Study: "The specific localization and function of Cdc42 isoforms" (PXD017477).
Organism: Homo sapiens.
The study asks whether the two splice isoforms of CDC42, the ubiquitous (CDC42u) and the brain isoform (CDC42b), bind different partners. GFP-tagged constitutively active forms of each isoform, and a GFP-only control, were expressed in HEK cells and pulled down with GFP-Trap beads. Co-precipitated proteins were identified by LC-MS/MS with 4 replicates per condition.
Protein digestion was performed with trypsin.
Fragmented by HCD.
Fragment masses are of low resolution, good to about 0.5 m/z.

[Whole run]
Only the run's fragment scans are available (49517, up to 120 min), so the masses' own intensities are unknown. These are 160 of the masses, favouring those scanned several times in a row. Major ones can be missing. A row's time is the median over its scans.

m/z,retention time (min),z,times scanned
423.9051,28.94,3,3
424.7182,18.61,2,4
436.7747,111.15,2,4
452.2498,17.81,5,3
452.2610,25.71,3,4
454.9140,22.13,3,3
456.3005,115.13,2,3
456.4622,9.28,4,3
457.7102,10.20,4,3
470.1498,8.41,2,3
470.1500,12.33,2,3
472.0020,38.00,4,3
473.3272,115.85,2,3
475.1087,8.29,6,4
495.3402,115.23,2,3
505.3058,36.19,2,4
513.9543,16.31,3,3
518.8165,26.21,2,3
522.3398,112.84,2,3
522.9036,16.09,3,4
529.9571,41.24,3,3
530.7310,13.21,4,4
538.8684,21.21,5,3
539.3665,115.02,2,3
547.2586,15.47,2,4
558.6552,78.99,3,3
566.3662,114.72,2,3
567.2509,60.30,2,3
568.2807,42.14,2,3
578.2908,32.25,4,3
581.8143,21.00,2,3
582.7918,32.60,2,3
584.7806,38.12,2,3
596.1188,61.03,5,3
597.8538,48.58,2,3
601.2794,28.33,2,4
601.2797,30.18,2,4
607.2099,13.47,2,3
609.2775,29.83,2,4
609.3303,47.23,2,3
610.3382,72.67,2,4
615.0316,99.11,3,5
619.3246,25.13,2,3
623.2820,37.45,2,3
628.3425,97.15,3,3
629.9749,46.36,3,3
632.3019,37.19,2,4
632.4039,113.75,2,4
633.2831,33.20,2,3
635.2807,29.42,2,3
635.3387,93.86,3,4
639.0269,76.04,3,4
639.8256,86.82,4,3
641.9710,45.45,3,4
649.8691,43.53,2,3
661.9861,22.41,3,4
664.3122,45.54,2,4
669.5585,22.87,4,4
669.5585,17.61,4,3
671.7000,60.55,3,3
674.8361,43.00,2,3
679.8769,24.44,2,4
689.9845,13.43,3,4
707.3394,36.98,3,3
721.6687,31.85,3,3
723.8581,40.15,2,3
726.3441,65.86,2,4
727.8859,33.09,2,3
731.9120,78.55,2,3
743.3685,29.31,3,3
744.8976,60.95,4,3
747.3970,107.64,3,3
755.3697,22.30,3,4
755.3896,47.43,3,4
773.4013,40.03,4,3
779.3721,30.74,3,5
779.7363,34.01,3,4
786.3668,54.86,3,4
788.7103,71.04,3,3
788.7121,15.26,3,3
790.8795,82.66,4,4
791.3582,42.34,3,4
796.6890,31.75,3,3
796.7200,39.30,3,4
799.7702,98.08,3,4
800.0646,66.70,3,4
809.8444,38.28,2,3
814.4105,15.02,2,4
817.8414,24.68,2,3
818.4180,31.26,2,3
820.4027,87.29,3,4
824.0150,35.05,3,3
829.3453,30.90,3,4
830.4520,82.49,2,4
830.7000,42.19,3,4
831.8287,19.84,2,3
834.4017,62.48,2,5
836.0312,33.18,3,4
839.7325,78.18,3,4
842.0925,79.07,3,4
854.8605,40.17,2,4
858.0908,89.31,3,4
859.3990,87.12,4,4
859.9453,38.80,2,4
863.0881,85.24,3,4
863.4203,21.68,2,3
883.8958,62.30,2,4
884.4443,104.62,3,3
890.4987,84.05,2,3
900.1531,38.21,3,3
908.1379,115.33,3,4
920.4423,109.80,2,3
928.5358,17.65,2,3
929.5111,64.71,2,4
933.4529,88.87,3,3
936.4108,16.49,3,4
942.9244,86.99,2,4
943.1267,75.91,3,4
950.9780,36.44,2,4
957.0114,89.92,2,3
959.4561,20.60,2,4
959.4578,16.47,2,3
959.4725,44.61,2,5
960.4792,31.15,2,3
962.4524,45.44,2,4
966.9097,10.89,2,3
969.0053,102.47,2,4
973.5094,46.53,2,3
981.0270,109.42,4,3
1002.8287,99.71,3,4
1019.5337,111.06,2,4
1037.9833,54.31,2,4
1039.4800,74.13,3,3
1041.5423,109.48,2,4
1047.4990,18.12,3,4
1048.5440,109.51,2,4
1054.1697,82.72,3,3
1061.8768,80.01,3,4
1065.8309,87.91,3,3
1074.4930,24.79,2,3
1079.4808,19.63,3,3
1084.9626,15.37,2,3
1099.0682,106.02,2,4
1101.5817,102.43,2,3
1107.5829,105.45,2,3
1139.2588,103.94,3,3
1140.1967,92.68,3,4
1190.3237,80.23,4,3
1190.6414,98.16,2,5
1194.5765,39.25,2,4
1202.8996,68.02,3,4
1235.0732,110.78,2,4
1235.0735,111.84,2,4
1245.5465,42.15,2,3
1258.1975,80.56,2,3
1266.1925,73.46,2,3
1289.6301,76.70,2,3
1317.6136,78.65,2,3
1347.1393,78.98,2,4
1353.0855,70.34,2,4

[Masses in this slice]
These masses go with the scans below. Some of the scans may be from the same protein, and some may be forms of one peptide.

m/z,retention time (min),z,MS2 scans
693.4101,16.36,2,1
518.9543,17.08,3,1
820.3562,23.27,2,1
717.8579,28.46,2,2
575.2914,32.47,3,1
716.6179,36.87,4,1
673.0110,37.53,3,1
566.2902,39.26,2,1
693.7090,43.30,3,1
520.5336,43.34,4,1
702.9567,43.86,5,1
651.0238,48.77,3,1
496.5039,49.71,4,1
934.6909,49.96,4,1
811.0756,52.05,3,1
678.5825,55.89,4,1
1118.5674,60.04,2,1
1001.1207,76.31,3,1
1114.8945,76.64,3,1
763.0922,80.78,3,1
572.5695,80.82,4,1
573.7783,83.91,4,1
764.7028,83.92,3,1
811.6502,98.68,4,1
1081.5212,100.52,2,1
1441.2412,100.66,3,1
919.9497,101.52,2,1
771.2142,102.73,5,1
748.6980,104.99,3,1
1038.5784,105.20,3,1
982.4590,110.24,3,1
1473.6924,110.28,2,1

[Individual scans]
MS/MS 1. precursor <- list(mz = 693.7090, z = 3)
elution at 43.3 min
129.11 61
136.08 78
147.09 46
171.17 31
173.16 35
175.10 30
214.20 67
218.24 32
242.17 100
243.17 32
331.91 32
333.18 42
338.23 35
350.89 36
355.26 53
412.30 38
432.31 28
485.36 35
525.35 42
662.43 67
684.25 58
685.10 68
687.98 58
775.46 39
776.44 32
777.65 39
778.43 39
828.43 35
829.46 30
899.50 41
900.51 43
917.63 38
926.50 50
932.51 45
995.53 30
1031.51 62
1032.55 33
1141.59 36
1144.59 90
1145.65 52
First choice: VTVRFPPEASGYLHIGHAK
How sure: 99%
Close rivals: -
Source protein: Bifunctional glutamate/proline--tRNA ligase (EPRS1, P07814)
Assigned peaks:
- y1, 147.09
- y2, 218.24
- y3, 355.26
- y4, 412.30
- y5, 525.35
- y6, 662.43
- y7, 775.46
- y9, 995.53
- b6 2+, 350.89
- b8, 926.50
- b11, 1141.59
- y1-H2O, 129.11
- a2, 173.16
- prec-H2O 3+, 687.98
- imm(Y), 136.08

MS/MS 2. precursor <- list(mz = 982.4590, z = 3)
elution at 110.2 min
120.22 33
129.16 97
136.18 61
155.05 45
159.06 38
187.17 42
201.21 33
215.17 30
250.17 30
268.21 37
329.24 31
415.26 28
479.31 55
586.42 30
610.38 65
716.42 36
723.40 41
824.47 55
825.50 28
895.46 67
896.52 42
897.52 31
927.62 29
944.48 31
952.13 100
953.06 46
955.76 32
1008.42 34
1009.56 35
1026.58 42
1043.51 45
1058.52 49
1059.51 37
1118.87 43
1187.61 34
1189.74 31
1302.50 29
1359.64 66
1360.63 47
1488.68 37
First choice: MNTLLANGEVPGLFEGDEYATLMTQCK
How sure: 90%
Close rivals: -
Source protein: Cytoplasmic dynein 1 heavy chain 1 (DYNC1H1, Q14204)
Assigned peaks:
- y2, 250.17
- y4, 479.31
- y5, 610.38
- y6, 723.40
- y7, 824.47
- y8, 895.46
- y9, 1058.52
- y10, 1187.61
- y11, 1302.50
- y12, 1359.64
- y13, 1488.68
- y17 2+, 952.13
- b10, 1043.51
- y1-H2O, 129.16
- b9 or b18 2+, 944.48
- imm(F), 120.22
- imm(Y), 136.18
- y7 13C, 825.50
- y8 13C, 896.52
- y9 13C, 1059.51
- y12 13C, 1360.63

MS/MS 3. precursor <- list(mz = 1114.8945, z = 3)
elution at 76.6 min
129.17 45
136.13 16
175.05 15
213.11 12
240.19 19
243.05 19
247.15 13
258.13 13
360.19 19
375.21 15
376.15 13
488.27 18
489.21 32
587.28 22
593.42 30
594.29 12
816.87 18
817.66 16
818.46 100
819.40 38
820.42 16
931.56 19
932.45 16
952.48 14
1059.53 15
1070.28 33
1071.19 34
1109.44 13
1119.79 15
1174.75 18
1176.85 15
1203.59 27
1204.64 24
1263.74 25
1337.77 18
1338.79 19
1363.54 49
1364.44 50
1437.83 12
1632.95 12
First choice: MDLEKPNYIVPDYMPVVYDKLPQPPSHR picked at isotope +1
How sure: 85%
Close rivals: other (15%)
Source protein: Cytoplasmic dynein 1 heavy chain 1 (DYNC1H1, Q14204)
Assigned peaks:
- y1, 175.05
- y5, 593.42
- y7, 818.46
- y8, 931.56
- y9, 1059.53
- y10, 1174.75
- y11, 1337.77
- y14, 1632.95
- y14 2+, 816.87
- y18 2+, 1070.28
- y19 2+, 1119.79
- y23 2+, 1363.54
- y27 3+, 1071.19
- b2, 247.15
- b3, 360.19
- b4, 489.21
- b10, 1203.59
- imm(Y), 136.13
- y5 13C, 594.29
- y7 13C, 819.40
- b10 13C, 1204.64

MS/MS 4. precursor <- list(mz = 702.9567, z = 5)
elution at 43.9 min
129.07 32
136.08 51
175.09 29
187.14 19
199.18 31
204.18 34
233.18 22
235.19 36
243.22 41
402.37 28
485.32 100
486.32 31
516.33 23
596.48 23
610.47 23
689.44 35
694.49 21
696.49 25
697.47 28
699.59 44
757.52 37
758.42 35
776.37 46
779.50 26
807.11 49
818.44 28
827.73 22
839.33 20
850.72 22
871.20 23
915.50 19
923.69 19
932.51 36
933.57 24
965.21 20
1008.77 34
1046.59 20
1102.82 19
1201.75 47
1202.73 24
First choice: VDYNRLGYTHLYSSTQVSVRPLQHTQYER
How sure: 90%
Close rivals: -
Source protein: Dolichyl-diphosphooligosaccharide--protein glycosyltransferase 48 kDa subunit (DDOST, P39656)
Assigned peaks:
- y1, 175.09
- y5, 696.49
- y12 2+, 757.52
- y13 2+, 807.11
- y14 2+, 871.20
- y16 2+, 965.21
- y17 2+, 1008.77
- b7, 818.44
- b10 2+, 610.47
- a2, 187.14
- prec-H2O 5+, 699.59
- imm(Y), 136.08

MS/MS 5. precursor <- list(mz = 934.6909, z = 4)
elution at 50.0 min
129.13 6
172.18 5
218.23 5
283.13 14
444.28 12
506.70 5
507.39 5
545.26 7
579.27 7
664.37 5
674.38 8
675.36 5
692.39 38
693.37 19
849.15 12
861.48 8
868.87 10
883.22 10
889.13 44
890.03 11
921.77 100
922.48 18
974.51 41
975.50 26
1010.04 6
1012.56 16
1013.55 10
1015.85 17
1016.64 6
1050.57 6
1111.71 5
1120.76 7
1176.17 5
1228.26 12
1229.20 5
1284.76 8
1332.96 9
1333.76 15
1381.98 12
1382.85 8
First choice: TGKEYIPGQPPLSQSSDSS(ph)PTRNSEPAGLETPEAK
How sure: 45%
Close rivals: TGKEYIPGQPPLSQSSDSSPTRNS(ph)EPAGLETPEAK (20%); TGKEYIPGQPPLSQSSDS(ph)SPTRNSEPAGLETPEAK (5%); other (30%)
Source protein: Bifunctional glutamate/proline--tRNA ligase (EPRS1, P07814), if the peptide is right
Assigned peaks under the best match:
- y2, 218.23
- y4, 444.28
- y5, 545.26
- y6, 674.38
- y10, 1012.56
- y10 2+, 506.70
- y16 2+, 849.15
- y21 2+, 1120.76
- y23 2+, 1228.26
- y26 2+, 1381.98
- y26 3+, 921.77
- b5, 579.27
- b6, 692.39
- b9, 974.51
- y1-H2O, 129.13
- y21-H2O 2+, 1111.71
- a6, 664.37
- y25-H2O 3+ or y17-H3PO4 2+, 883.22
- y25 3+ or y26-H3PO4 3+, 889.13
- y26-H3PO4 2+ or y25 2+, 1332.96
- b6 13C, 693.37
- b9 13C, 975.50
- y10 13C, 1013.55

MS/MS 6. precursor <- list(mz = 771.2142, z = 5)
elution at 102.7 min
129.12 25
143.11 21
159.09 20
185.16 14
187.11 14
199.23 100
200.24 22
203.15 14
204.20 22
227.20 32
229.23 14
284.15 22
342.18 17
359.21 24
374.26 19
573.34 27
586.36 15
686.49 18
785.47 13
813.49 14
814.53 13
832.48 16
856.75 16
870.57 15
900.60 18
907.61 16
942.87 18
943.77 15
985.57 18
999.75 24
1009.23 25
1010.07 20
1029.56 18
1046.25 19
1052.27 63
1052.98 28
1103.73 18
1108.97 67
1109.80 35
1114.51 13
First choice: no confident match

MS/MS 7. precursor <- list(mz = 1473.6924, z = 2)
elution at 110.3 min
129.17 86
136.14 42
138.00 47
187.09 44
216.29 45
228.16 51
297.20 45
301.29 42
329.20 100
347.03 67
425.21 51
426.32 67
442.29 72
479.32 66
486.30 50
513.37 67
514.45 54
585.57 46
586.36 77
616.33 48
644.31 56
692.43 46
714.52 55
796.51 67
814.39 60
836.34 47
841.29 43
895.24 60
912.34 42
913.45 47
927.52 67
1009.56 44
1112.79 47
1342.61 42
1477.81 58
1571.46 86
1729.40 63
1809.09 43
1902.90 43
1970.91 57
First choice: MNTLLANGEVPGLFEGDEYATLMTQCK picked at isotope +1
How sure: 55%
Close rivals: other (45%)
Source protein: Cytoplasmic dynein 1 heavy chain 1 (DYNC1H1, Q14204), if the peptide is right
Assigned peaks:
- y4, 479.32
- y8, 895.24
- y17, 1902.90
- b3, 347.03
- b6, 644.31
- y1-H2O, 129.17
- b2-H2O, 228.16
- b3-H2O, 329.20
- b4-H2O, 442.29
- a6, 616.33
- imm(Y), 136.14

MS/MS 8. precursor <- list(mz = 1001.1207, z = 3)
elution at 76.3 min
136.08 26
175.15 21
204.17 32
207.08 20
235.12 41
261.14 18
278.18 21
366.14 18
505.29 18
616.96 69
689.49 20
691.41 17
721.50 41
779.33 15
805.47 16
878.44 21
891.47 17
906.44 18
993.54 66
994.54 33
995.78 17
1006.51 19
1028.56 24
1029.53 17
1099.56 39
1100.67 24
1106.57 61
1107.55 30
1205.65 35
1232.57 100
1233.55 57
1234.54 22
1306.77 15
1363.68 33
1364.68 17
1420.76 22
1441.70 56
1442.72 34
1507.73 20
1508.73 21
First choice: GMDIERVNIAFNYDMPEDSDTYLHR
How sure: 90%
Close rivals: -
Source protein: Spliceosome RNA helicase DDX39B (DDX39B, Q13838)
Assigned peaks:
- y1, 175.15
- y5, 689.49
- y7, 891.47
- y8, 1006.51
- y10, 1232.57
- y10 2+, 616.96
- y11, 1363.68
- y14 2+, 878.44
- b9, 1028.56
- b10 or b19 2+, 1099.56
- imm(Y), 136.08
- b9 13C, 1029.53
- y10 13C, 1233.55
- y11 13C, 1364.68

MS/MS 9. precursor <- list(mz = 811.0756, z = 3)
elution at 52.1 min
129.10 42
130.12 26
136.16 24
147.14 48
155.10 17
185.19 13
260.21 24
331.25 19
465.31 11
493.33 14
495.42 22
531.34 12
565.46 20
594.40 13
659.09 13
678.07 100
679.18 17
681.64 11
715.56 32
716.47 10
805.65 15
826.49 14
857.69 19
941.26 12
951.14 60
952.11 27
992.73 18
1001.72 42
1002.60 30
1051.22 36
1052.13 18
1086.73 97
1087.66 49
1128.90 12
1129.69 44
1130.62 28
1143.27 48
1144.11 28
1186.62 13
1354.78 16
First choice: LVEDEERRWTDENIDTVALK
How sure: 90%
Close rivals: -
Source protein: Cytoplasmic dynein 1 heavy chain 1 (DYNC1H1, Q14204)
Assigned peaks:
- y1, 147.14
- y2, 260.21
- y3, 331.25
- y5, 531.34
- y9, 1002.60
- y16 3+, 659.09
- b11 2+, 715.56
- b15 2+, 951.14
- b16 2+, 1001.72
- b17 2+, 1051.22
- b18 2+, 1086.73
- b19 2+, 1143.27
- y1-H2O, 129.10
- b16-H2O 2+, 992.73
- a2, 185.19

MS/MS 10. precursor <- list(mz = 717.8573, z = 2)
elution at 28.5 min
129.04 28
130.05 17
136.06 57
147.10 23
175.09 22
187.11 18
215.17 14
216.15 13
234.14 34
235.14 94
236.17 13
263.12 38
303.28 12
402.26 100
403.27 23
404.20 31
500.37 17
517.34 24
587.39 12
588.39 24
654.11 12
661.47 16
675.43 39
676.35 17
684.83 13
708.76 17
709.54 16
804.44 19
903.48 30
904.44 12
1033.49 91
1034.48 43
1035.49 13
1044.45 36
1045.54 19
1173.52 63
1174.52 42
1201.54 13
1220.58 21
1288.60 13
First choice: LTDCVVMRDPASK
How sure: 90%
Close rivals: -
Source protein: Heterogeneous nuclear ribonucleoproteins A2/B1 (HNRNPA2B1, P22626)
Assigned peaks:
- y1, 147.10
- y2, 234.14
- y4, 402.26
- y5, 517.34
- y7, 804.44
- y8, 903.48
- y11, 1220.58
- y12 2+, 661.47
- b2, 215.17
- b9, 1033.49
- b11, 1201.54
- b12, 1288.60
- y1-H2O, 129.04
- a2, 187.11
- prec-H2O 2+, 708.76
- y4 13C, 403.27
- y8 13C, 904.44
- b9 13C, 1034.48

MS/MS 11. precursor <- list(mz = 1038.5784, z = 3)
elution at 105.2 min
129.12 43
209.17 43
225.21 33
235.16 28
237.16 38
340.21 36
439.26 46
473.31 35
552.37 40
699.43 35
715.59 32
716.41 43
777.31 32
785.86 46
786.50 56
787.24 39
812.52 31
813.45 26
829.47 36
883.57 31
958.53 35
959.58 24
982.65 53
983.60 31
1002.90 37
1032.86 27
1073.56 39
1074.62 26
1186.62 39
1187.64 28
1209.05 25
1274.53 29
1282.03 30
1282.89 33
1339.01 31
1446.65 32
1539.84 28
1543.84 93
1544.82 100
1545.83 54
First choice: HSDVLFLAVKPHIIPFILDEIGADVQAR
How sure: 99%
Close rivals: -
Source protein: Pyrroline-5-carboxylate reductase 2 (PYCR2, Q96C36)
Assigned peaks:
- y4, 473.31
- y4 2+, 237.16
- y7, 716.41
- y8, 829.47
- y9, 958.53
- y10, 1073.56
- y11, 1186.62
- y13, 1446.65
- y14, 1543.84
- y18 2+, 1002.90
- y23 2+, 1282.03
- b2, 225.21
- b3, 340.21
- b4, 439.26
- b5, 552.37
- b6, 699.43
- b7, 812.52
- b8, 883.57
- b9, 982.65
- b14 2+, 785.86
- prec-H2O 3+, 1032.86
- y9 13C, 959.58
- b9 13C, 983.60
- y10 13C, 1074.62
- y11 13C, 1187.64
- y14 13C, 1544.82

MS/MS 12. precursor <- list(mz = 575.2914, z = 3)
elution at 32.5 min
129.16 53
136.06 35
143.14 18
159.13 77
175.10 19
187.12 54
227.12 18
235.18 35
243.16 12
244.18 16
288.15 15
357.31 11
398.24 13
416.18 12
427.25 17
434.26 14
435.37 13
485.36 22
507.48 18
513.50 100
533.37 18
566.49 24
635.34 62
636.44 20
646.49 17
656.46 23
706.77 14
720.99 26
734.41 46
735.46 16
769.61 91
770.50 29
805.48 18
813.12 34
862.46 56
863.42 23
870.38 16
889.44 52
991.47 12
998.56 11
First choice: VSPEEAIKCEDKFTK
How sure: 90%
Close rivals: -
Source protein: Eukaryotic translation initiation factor 2 subunit 1 (EIF2S1, P05198)
Assigned peaks:
- y7, 870.38
- y8, 998.56
- y12 2+, 720.99
- y13 2+, 769.61
- y13 3+, 513.50
- y14 2+, 813.12
- b2, 187.12
- y1-H2O, 129.16
- a2, 159.13
- y11 2+ or b12-H2O 2+, 656.46

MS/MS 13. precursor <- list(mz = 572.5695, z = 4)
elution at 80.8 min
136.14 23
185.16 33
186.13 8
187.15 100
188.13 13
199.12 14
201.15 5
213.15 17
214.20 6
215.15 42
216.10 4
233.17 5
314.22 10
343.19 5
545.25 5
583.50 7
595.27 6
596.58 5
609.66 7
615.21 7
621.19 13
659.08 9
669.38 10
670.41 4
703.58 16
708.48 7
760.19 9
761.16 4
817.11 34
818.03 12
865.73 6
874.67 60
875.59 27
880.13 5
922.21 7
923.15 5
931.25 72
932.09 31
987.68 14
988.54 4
First choice: TLVLLDNLNVRETHSLFFR
How sure: 99%
Close rivals: -
Source protein: Dolichyl-diphosphooligosaccharide--protein glycosyltransferase 48 kDa subunit (DDOST, P39656)
Assigned peaks:
- y5, 669.38
- y11 2+, 703.58
- y12 2+, 760.19
- y13 2+, 817.11
- y13 3+, 545.25
- y14 2+, 874.67
- y14 3+, 583.50
- y15 2+, 931.25
- y15 3+, 621.19
- y16 2+, 987.68
- y16 3+, 659.08
- b2, 215.15
- b3, 314.22
- y15-H2O 2+, 922.21
- a2, 187.15
- y5 13C, 670.41

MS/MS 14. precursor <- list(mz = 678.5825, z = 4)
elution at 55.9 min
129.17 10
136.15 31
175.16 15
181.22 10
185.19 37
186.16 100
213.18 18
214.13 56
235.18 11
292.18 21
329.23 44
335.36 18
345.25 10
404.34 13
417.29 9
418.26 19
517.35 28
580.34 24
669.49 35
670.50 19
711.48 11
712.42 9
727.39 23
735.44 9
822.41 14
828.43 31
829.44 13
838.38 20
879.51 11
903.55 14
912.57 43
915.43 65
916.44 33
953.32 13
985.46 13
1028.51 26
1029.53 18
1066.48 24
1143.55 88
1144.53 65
First choice: unidentified

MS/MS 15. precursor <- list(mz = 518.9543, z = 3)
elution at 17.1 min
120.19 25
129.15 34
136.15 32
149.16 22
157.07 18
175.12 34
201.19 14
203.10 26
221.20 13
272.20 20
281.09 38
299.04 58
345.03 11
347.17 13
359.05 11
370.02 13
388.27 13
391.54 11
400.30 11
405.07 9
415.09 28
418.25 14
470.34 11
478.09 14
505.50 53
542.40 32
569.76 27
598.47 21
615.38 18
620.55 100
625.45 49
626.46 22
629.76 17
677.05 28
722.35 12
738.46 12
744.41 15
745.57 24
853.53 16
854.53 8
First choice: SDITEGVDIPKKPR
How sure: 99%
Close rivals: -
Source protein: Integrator complex subunit 12 (INTS12, Q96CB8)
Assigned peaks:
- y1, 175.12
- y2, 272.20
- y3, 400.30
- y5, 625.45
- y6, 738.46
- y6 2+, 370.02
- y7, 853.53
- y9 2+, 505.50
- y11 2+, 620.55
- y12 2+, 677.05
- b2, 203.10
- y7-H2O 2+, 418.25
- y5 13C, 626.46
- y7 13C, 854.53

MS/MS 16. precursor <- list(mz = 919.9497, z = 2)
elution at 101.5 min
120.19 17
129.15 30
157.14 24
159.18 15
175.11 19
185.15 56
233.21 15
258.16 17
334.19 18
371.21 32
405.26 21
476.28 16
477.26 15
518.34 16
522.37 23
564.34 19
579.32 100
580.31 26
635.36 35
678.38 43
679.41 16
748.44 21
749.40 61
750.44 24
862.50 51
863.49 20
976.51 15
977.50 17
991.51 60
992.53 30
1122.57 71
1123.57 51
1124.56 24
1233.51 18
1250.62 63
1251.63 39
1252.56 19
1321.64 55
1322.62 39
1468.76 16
First choice: LAADFAQMELAVGPFCR
How sure: 90%
Close rivals: -
Source protein: Conserved oligomeric Golgi complex subunit 5 (COG5, Q9UP83)
Assigned peaks:
- y1, 175.11
- y4, 522.37
- y5, 579.32
- y6, 678.38
- y7, 749.40
- y8, 862.50
- y9, 991.51
- y10, 1122.57
- y11, 1250.62
- y12, 1321.64
- y13, 1468.76
- b2, 185.15
- b4, 371.21
- b5, 518.34
- b9, 977.50
- y11-NH3, 1233.51
- a2 or y1-H2O, 157.14
- imm(F), 120.19
- y5 13C, 580.31
- y6 13C, 679.41
- y7 13C, 750.44
- y8 13C, 863.49
- y9 13C, 992.53
- y10 13C, 1123.57
- y11 13C, 1251.63
- y12 13C, 1322.62

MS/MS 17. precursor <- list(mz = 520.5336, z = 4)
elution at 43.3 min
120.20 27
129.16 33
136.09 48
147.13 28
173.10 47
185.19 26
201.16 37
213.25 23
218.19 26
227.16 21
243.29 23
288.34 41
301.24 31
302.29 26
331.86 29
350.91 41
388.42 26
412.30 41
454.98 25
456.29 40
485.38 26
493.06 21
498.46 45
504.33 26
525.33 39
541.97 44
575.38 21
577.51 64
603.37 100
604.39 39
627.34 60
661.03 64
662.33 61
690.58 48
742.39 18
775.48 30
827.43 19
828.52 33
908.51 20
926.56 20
Same neutral mass as scan 1, at another charge and at about the same time. Recurring here: scan 1's b6 2+, b8, y1, y2, y4, y5, y6 and y7.
First choice: VTVRFPPEASGYLHIGHAK
How sure: 99%
Close rivals: -
Source protein: Bifunctional glutamate/proline--tRNA ligase (EPRS1, P07814)
Assigned peaks:
- y1, 147.13
- y2, 218.19
- y4, 412.30
- y5, 525.33
- y6, 662.33
- y6 2+, 331.86
- y7, 775.48
- y7 2+, 388.42
- y9 2+, 498.46
- y10 2+, 541.97
- y11 2+, 577.51
- y13 2+, 690.58
- y14 3+, 493.06
- y17 3+, 627.34
- y18 3+, 661.03
- b2, 201.16
- b4, 456.29
- b5, 603.37
- b6 2+, 350.91
- b8, 926.56
- y1-H2O, 129.16
- b8-H2O, 908.51
- a2, 173.10
- a5, 575.38
- imm(F), 120.20
- imm(Y), 136.09
- b5 13C, 604.39

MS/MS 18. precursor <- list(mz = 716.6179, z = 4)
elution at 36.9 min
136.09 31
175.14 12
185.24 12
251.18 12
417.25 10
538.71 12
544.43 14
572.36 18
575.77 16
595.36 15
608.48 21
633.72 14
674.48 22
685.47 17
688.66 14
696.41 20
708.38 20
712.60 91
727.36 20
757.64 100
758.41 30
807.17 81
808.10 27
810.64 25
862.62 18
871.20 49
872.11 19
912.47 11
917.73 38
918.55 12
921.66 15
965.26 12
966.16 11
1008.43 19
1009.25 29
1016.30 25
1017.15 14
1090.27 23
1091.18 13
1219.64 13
Relative to scan 4, the neutral mass is about 647.30 Da lighter. Shared peaks include scan 4's y1, y5, y12 2+, y13 2+, y14 2+, y16 2+ and y17 2+.
First choice: LGYTHLYSSTQVSVRPLQHTQYER
How sure: 99%
Close rivals: -
Source protein: Dolichyl-diphosphooligosaccharide--protein glycosyltransferase 48 kDa subunit (DDOST, P39656)
Assigned peaks:
- y1, 175.14
- y4, 595.36
- y5, 696.41
- y12 2+, 757.64
- y13 2+, 807.17
- y13 3+, 538.71
- y14 2+, 871.20
- y15 2+, 921.66
- y16 2+, 965.26
- y17 2+, 1008.43
- y18 2+, 1090.27
- y18 3+, 727.36
- y20 3+, 810.64
- y23 3+, 917.73
- b5, 572.36
- b6, 685.47
- b18 2+, 1016.30
- a5, 544.43
- b4-H2O or y6 2+, 417.25
- prec-H2O 4+, 712.60
- imm(Y), 136.09

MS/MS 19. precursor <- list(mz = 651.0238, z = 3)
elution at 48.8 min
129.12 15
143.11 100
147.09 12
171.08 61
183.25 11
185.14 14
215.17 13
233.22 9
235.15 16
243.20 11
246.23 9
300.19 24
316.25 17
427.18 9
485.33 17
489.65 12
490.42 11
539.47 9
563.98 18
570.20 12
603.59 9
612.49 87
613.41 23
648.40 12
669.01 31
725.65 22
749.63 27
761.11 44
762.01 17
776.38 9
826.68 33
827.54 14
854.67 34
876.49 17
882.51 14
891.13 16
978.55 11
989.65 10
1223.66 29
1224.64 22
First choice: GLEMALLPHLHEHNLVK
How sure: 99%
Close rivals: -
Source protein: Conserved oligomeric Golgi complex subunit 7 (COG7, P83436)
Assigned peaks:
- y1, 147.09
- y2, 246.23
- y7, 876.49
- y8, 989.65
- y9 2+, 563.98
- y10, 1223.66
- y10 2+, 612.49
- y11 2+, 669.01
- y12 2+, 725.65
- y13 2+, 761.11
- y14 2+, 826.68
- y15 2+, 891.13
- b2, 171.08
- b3, 300.19
- y1-H2O, 129.12
- a2, 143.11
- y10 13C, 1224.64

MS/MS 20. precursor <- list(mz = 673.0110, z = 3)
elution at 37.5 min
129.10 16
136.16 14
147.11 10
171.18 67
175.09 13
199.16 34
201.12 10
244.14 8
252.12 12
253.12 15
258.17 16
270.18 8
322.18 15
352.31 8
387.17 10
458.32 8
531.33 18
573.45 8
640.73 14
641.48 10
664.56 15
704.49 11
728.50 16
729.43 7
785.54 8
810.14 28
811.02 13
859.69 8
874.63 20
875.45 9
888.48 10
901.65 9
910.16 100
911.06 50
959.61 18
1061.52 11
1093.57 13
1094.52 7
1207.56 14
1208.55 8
First choice: VVAEYLNGAVREESIHCK
How sure: 90%
Close rivals: -
Source protein: Large ribosomal subunit protein mL43 (MRPL43, Q8N983)
Assigned peaks:
- y1, 147.11
- y3, 387.17
- y13 2+, 728.50
- y14 2+, 810.14
- y15 2+, 874.63
- y16 2+, 910.16
- y17 2+, 959.61
- b2, 199.16
- b3, 270.18
- y1-H2O, 129.10
- b3-H2O, 252.12
- a2, 171.18
- imm(Y), 136.16

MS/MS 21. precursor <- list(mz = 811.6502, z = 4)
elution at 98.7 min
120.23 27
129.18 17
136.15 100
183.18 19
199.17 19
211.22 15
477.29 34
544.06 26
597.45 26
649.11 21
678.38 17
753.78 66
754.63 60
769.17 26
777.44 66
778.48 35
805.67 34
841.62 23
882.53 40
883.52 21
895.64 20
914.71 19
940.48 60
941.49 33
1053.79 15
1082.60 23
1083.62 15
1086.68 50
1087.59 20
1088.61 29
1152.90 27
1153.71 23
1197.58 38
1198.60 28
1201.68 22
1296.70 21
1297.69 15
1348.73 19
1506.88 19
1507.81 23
First choice: TGNKYNVYPTYDFACPIVDSIEGVTHALR
How sure: 90%
Close rivals: -
Source protein: Bifunctional glutamate/proline--tRNA ligase (EPRS1, P07814)
Assigned peaks:
- y5, 597.45
- y8, 882.53
- y10, 1082.60
- y11, 1197.58
- y12, 1296.70
- y12 2+, 649.11
- y14, 1506.88
- y14 2+, 753.78
- y15 2+, 805.67
- y17 2+, 914.71
- y19 2+, 1053.79
- y21 2+, 1152.90
- b6, 678.38
- b7, 777.44
- b8, 940.48
- imm(F), 120.23
- imm(Y), 136.15
- b7 13C, 778.48
- y8 13C, 883.52
- b8 13C, 941.49
- y10 13C, 1083.62
- y11 13C, 1198.60
- y12 13C, 1297.69

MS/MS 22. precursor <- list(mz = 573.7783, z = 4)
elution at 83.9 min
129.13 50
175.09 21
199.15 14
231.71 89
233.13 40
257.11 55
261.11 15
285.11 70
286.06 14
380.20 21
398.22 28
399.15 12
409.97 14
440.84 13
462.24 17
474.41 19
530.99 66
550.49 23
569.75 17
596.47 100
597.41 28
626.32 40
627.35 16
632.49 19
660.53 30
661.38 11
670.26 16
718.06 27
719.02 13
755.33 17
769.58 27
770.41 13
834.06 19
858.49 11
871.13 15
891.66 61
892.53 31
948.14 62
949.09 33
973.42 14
First choice: HFILDECDKMLEQLDMRR
How sure: 90%
Close rivals: -
Source protein: Spliceosome RNA helicase DDX39B (DDX39B, Q13838)
Assigned peaks:
- y1, 175.09
- y3, 462.24
- y3 2+, 231.71
- y6 2+, 409.97
- y7 2+, 474.41
- y8 2+, 530.99
- y9 2+, 596.47
- y10 2+, 660.53
- y10 3+, 440.84
- y11 2+, 718.06
- y12 2+, 769.58
- y13 2+, 834.06
- y14 2+, 891.66
- y15 2+, 948.14
- y15 3+, 632.49
- y16 3+, 670.26
- b2, 285.11
- b3, 398.22
- b5, 626.32
- b6, 755.33
- b8, 973.42
- b3-H2O, 380.20
- a2, 257.11
- b14 2+ or b7, 858.49
- b5 13C, 627.35

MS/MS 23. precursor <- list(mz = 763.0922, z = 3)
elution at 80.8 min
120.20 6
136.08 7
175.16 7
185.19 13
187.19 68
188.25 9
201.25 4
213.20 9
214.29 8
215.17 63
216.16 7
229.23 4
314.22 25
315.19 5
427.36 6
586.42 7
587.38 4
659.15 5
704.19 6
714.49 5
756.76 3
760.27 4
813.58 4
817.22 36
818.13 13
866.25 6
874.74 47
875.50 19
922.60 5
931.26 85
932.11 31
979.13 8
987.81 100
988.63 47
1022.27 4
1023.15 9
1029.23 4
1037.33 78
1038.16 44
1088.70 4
The same neutral mass as scan 13, in a different charge state and at about the same time. The peaks in common include scan 13's b2, b3, y12 2+, y13 2+, y14 2+, y15 2+ and y16 2+.
First choice: TLVLLDNLNVRETHSLFFR
How sure: 90%
Close rivals: -
Source protein: Dolichyl-diphosphooligosaccharide--protein glycosyltransferase 48 kDa subunit (DDOST, P39656)
Assigned peaks:
- y1, 175.16
- y12 2+, 760.27
- y13 2+, 817.22
- y14 2+, 874.74
- y15 2+, 931.26
- y16 2+, 987.81
- y17 2+, 1037.33
- b2, 215.17
- b3, 314.22
- b4, 427.36
- a2, 187.19
- imm(F), 120.20

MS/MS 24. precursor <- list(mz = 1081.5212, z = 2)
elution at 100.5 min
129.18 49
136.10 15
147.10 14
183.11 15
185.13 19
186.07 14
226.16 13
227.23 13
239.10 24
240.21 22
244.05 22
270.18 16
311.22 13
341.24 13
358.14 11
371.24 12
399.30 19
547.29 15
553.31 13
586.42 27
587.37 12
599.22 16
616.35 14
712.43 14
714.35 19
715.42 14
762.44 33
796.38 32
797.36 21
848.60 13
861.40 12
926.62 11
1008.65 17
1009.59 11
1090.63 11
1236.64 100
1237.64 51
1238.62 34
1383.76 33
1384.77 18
First choice: LGVENCYFPMFVSQSALEK
How sure: 90%
Close rivals: -
Source protein: Bifunctional glutamate/proline--tRNA ligase (EPRS1, P07814)
Assigned peaks:
- y1, 147.10
- y5, 547.29
- y7, 762.44
- y8, 861.40
- y9, 1008.65
- y11, 1236.64
- y12, 1383.76
- b3, 270.18
- b4, 399.30
- b6, 616.35
- b8, 926.62
- y1-H2O, 129.18
- b6-NH3, 599.22
- a4 or y3-H2O, 371.24
- imm(Y), 136.10
- y9 13C, 1009.59
- y11 13C, 1237.64
- y12 13C, 1384.77

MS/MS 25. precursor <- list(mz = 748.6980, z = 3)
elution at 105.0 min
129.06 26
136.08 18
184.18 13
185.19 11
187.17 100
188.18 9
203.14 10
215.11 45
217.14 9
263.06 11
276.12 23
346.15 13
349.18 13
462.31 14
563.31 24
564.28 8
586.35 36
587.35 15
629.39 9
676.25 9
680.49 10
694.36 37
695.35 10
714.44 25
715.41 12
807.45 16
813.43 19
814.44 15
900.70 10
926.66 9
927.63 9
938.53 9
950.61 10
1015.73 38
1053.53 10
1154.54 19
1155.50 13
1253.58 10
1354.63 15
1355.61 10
First choice: TIMVDDSKTVTDMLMTICAR
How sure: 90%
Close rivals: -
Source protein: Talin-1 (TLN1, Q9Y490)
Assigned peaks:
- y3, 349.18
- y4, 462.31
- y5, 563.31
- y6, 694.36
- y7, 807.45
- y8, 938.53
- y9, 1053.53
- y10, 1154.54
- y11, 1253.58
- y12, 1354.63
- y16 2+, 900.70
- y18 2+, 1015.73
- b2, 215.11
- b3, 346.15
- y6-H2O, 676.25
- a2, 187.17
- y5 13C, 564.28
- y6 13C, 695.35
- y10 13C, 1155.50
- y12 13C, 1355.61

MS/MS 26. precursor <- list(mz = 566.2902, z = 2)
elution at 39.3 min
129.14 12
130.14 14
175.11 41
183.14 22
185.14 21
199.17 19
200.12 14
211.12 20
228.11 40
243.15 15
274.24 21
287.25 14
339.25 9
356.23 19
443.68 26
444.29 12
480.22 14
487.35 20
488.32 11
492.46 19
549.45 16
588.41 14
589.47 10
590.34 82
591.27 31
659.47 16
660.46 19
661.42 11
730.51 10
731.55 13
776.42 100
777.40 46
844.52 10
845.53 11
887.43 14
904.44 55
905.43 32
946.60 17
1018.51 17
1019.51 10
First choice: LNQWCNVVR
How sure: 90%
Close rivals: -
Source protein: Bifunctional glutamate/proline--tRNA ligase (EPRS1, P07814)
Assigned peaks:
- y1, 175.11
- y2, 274.24
- y4, 487.35
- y5, 590.34
- y6, 776.42
- y7, 904.44
- y8, 1018.51
- b2, 228.11
- b3, 356.23
- y7-NH3, 887.43
- b2-NH3, 211.12
- b3-NH3, 339.25
- y5 13C, 591.27
- y6 13C, 777.40
- y7 13C, 905.43
- y8 13C, 1019.51

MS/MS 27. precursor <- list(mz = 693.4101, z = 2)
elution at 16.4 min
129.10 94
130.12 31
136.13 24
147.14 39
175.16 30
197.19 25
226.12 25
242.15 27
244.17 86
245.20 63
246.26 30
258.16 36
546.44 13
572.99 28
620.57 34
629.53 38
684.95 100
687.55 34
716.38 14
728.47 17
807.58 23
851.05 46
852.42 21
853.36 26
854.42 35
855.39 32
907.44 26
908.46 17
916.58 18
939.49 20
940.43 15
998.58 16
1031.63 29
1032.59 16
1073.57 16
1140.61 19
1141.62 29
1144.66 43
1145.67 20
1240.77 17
First choice: KIIDSVRGELQK
How sure: 99%
Close rivals: -
Source protein: Cytoplasmic dynein 1 heavy chain 1 (DYNC1H1, Q14204)
Assigned peaks:
- y1, 147.14
- y8, 916.58
- y9, 1031.63
- y10, 1144.66
- y10 2+, 572.99
- y11 2+, 629.53
- b2, 242.15
- b9, 998.58
- y1-H2O, 129.10
- y11-NH3, 1240.77
- b8-NH3, 852.42
- b11 2+ or y11-H2O 2+, 620.57
- y9 13C, 1032.59
- y10 13C, 1145.67

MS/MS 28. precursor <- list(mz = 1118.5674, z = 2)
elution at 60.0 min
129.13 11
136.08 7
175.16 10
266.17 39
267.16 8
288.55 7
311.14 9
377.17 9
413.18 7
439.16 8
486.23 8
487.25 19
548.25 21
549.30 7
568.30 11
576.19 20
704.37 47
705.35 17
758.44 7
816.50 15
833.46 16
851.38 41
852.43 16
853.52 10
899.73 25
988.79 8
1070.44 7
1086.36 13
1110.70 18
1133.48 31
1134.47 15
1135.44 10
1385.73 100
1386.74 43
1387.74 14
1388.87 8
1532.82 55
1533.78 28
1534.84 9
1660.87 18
First choice: FYQHKFPEVEDVVMVNVR
How sure: 90%
Close rivals: -
Source protein: Eukaryotic translation initiation factor 2 subunit 1 (EIF2S1, P05198)
Assigned peaks:
- y1, 175.16
- y4, 487.25
- y7, 816.50
- y12, 1385.73
- y13, 1532.82
- y14, 1660.87
- y15 2+, 899.73
- b2, 311.14
- b3, 439.16
- b4, 576.19
- b5, 704.37
- b6, 851.38
- b6-H2O, 833.46
- a4, 548.25
- imm(Y), 136.08
- b5 13C, 705.35
- b6 13C, 852.43
- y12 13C, 1386.74
- y13 13C, 1533.78

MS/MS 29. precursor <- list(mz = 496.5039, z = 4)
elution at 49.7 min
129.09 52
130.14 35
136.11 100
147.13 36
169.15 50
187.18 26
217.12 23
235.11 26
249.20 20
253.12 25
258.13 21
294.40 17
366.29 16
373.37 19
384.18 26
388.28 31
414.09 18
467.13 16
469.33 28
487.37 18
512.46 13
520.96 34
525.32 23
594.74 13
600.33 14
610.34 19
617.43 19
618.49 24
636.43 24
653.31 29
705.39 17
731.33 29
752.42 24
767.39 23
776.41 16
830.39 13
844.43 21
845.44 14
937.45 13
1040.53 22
First choice: LMDHIYAVCGQVQHLQK
How sure: 90%
Close rivals: -
Source protein: Conserved oligomeric Golgi complex subunit 5 (COG5, Q9UP83)
Assigned peaks:
- y1, 147.13
- y3, 388.28
- y4, 525.32
- y5, 653.31
- y6, 752.42
- y8, 937.45
- y8 2+, 469.33
- y9, 1040.53
- y9 2+, 520.96
- b4 2+, 249.20
- b5, 610.34
- b7, 844.43
- y1-H2O, 129.09
- y2-NH3, 258.13
- y5-NH3, 636.43
- a2, 217.12
- imm(Y), 136.11
- b7 13C, 845.44

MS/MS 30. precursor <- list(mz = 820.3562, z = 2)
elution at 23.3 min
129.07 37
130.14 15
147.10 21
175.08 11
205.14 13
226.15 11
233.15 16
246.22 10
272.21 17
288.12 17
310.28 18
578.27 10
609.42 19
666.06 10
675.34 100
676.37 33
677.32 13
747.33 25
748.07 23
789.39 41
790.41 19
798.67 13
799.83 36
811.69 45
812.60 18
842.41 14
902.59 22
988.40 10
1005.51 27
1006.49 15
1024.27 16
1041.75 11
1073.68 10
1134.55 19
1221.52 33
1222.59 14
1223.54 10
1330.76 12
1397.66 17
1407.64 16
First choice: MTGESECLNPSTQSR
How sure: 90%
Close rivals: -
Source protein: STE20-like serine/threonine-protein kinase (SLK, Q9H2G2)
Assigned peaks:
- y1, 175.08
- y5, 578.27
- y6, 675.34
- y7, 789.39
- y8, 902.59
- y9, 1005.51
- y10, 1134.55
- y11, 1221.52
- y13, 1407.64
- b2, 233.15
- y9-NH3, 988.40
- b3-H2O, 272.21
- a2, 205.14
- prec-H2O 2+, 811.69
- y6 13C, 676.37
- y7 13C, 790.41
- y9 13C, 1006.49
- y11 13C, 1222.59

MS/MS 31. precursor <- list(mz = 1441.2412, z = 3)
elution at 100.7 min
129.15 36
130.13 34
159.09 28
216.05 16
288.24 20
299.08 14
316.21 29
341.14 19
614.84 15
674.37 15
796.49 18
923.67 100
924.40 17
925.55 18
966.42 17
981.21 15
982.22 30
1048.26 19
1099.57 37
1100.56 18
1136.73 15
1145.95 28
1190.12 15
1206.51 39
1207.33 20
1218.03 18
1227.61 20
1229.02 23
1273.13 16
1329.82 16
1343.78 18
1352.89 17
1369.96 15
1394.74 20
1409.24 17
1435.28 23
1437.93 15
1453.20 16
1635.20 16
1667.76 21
First choice: WEGGDSNSDDYDLESDMSN(deam)GWDPNEMFKFNEENYGVK
How sure: 35%
Close rivals: WEGGDSNSDDYDLESDMSNGWDPN(deam)EMFKFNEENYGVK (10%); other (55%)
Source protein: Ataxin-2-like protein (ATXN2L, Q8WWM7), if the peptide is right
Assigned peaks under the best match:
- y9, 1099.57
- y10, 1227.61
- y15 2+, 923.67
- y16 2+, 981.21
- y23 2+, 1369.96
- b2, 316.21
- b25 2+, 1409.24
- y1-H2O, 129.15
- a2, 288.24
- imm(W), 159.09
- y9 13C, 1100.56

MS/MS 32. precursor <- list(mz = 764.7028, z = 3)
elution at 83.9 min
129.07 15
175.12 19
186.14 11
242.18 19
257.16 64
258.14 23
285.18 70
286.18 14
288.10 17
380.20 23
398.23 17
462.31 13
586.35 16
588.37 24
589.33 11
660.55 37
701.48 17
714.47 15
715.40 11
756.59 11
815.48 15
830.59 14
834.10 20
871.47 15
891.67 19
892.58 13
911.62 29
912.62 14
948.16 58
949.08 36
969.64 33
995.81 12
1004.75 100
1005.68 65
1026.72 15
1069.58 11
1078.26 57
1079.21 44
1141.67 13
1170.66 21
Same neutral mass as scan 22, at another charge and at about the same time. Shared peaks include scan 22's b2, b3, y1, y3, y10 2+, y13 2+, y14 2+ and y15 2+.
First choice: HFILDECDKMLEQLDMRR
How sure: 90%
Close rivals: -
Source protein: Spliceosome RNA helicase DDX39B (DDX39B, Q13838)
Assigned peaks:
- y1, 175.12
- y3, 462.31
- y10 2+, 660.55
- y13 2+, 834.10
- y14 2+, 891.67
- y15 2+, 948.16
- y16 2+, 1004.75
- y17 2+, 1078.26
- b2, 285.18
- b3, 398.23
- b3-H2O, 380.20
- a2, 257.16

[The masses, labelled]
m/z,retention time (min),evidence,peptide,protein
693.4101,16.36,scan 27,KIIDSVRGELQK,DYNC1H1
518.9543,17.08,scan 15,SDITEGVDIPKKPR,INTS12
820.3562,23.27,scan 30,MTGESECLNPSTQSR,SLK
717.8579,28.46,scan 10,LTDCVVMRDPASK,HNRNPA2B1
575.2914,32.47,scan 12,VSPEEAIKCEDKFTK,EIF2S1
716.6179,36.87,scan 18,LGYTHLYSSTQVSVRPLQHTQYER,DDOST
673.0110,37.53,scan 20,VVAEYLNGAVREESIHCK,MRPL43
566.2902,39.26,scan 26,LNQWCNVVR,EPRS1
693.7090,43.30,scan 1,VTVRFPPEASGYLHIGHAK,EPRS1
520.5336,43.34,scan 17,VTVRFPPEASGYLHIGHAK,EPRS1
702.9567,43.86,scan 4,VDYNRLGYTHLYSSTQVSVRPLQHTQYER,DDOST
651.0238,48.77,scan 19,GLEMALLPHLHEHNLVK,COG7
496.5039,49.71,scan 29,LMDHIYAVCGQVQHLQK,COG5
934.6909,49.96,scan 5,TGKEYIPGQPPLSQSSDSS(ph)PTRNSEPAGLETPEAK (only a guess),"EPRS1, if the peptide is right"
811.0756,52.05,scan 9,LVEDEERRWTDENIDTVALK,DYNC1H1
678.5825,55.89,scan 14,unknown,-
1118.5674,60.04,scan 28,FYQHKFPEVEDVVMVNVR,EIF2S1
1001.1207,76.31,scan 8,GMDIERVNIAFNYDMPEDSDTYLHR,DDX39B
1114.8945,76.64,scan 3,MDLEKPNYIVPDYMPVVYDKLPQPPSHR picked at isotope +1,DYNC1H1
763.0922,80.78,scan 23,TLVLLDNLNVRETHSLFFR,DDOST
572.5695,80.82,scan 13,TLVLLDNLNVRETHSLFFR,DDOST
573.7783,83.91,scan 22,HFILDECDKMLEQLDMRR,DDX39B
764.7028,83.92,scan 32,HFILDECDKMLEQLDMRR,DDX39B
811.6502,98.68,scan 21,TGNKYNVYPTYDFACPIVDSIEGVTHALR,EPRS1
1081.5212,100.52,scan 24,LGVENCYFPMFVSQSALEK,EPRS1
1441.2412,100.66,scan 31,WEGGDSNSDDYDLESDMSN(deam)GWDPNEMFKFNEENYGVK (only a guess),"ATXN2L, if the peptide is right"
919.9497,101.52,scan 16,LAADFAQMELAVGPFCR,COG5
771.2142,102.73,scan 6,unknown,-
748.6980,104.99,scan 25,TIMVDDSKTVTDMLMTICAR,TLN1
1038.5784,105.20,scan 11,HSDVLFLAVKPHIIPFILDEIGADVQAR,PYCR2
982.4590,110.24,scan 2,MNTLLANGEVPGLFEGDEYATLMTQCK,DYNC1H1
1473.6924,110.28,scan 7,MNTLLANGEVPGLFEGDEYATLMTQCK picked at isotope +1 (uncertain),"DYNC1H1, if the peptide is right"

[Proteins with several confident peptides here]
- Scans 1, 17, 21, 24 and 26: 4 peptides of Bifunctional glutamate/proline--tRNA ligase (EPRS1, P07814). These scans cover residues 198-216, 367-395, 1071-1089 and 1144-1152 of its 1512 residues. Scan 5 may belong here too.
- Scans 2, 3, 9 and 27: 4 peptides of Cytoplasmic dynein 1 heavy chain 1 (DYNC1H1, Q14204). These scans cover residues 2286-2297, 2837-2856, 3008-3034 and 3113-3140 of its 4646 residues. Scan 7 may belong here too.
- Scans 4, 13, 18 and 23: 3 peptides of Dolichyl-diphosphooligosaccharide--protein glycosyltransferase 48 kDa subunit (DDOST, P39656). These scans cover residues 47-65 and 392-420 of its 456 residues.
- Scans 8, 22 and 32: 2 peptides of Spliceosome RNA helicase DDX39B (DDX39B, Q13838). These scans cover residues 192-209 and 350-374 of its 428 residues.
- Scans 12 and 28: 2 peptides of Eukaryotic translation initiation factor 2 subunit 1 (EIF2S1, P05198). These scans cover residues 8-25 and 90-104 of its 315 residues.
- Scans 16 and 29: 2 peptides of Conserved oligomeric Golgi complex subunit 5 (COG5, Q9UP83). These scans cover residues 337-353 and 722-738 of its 860 residues.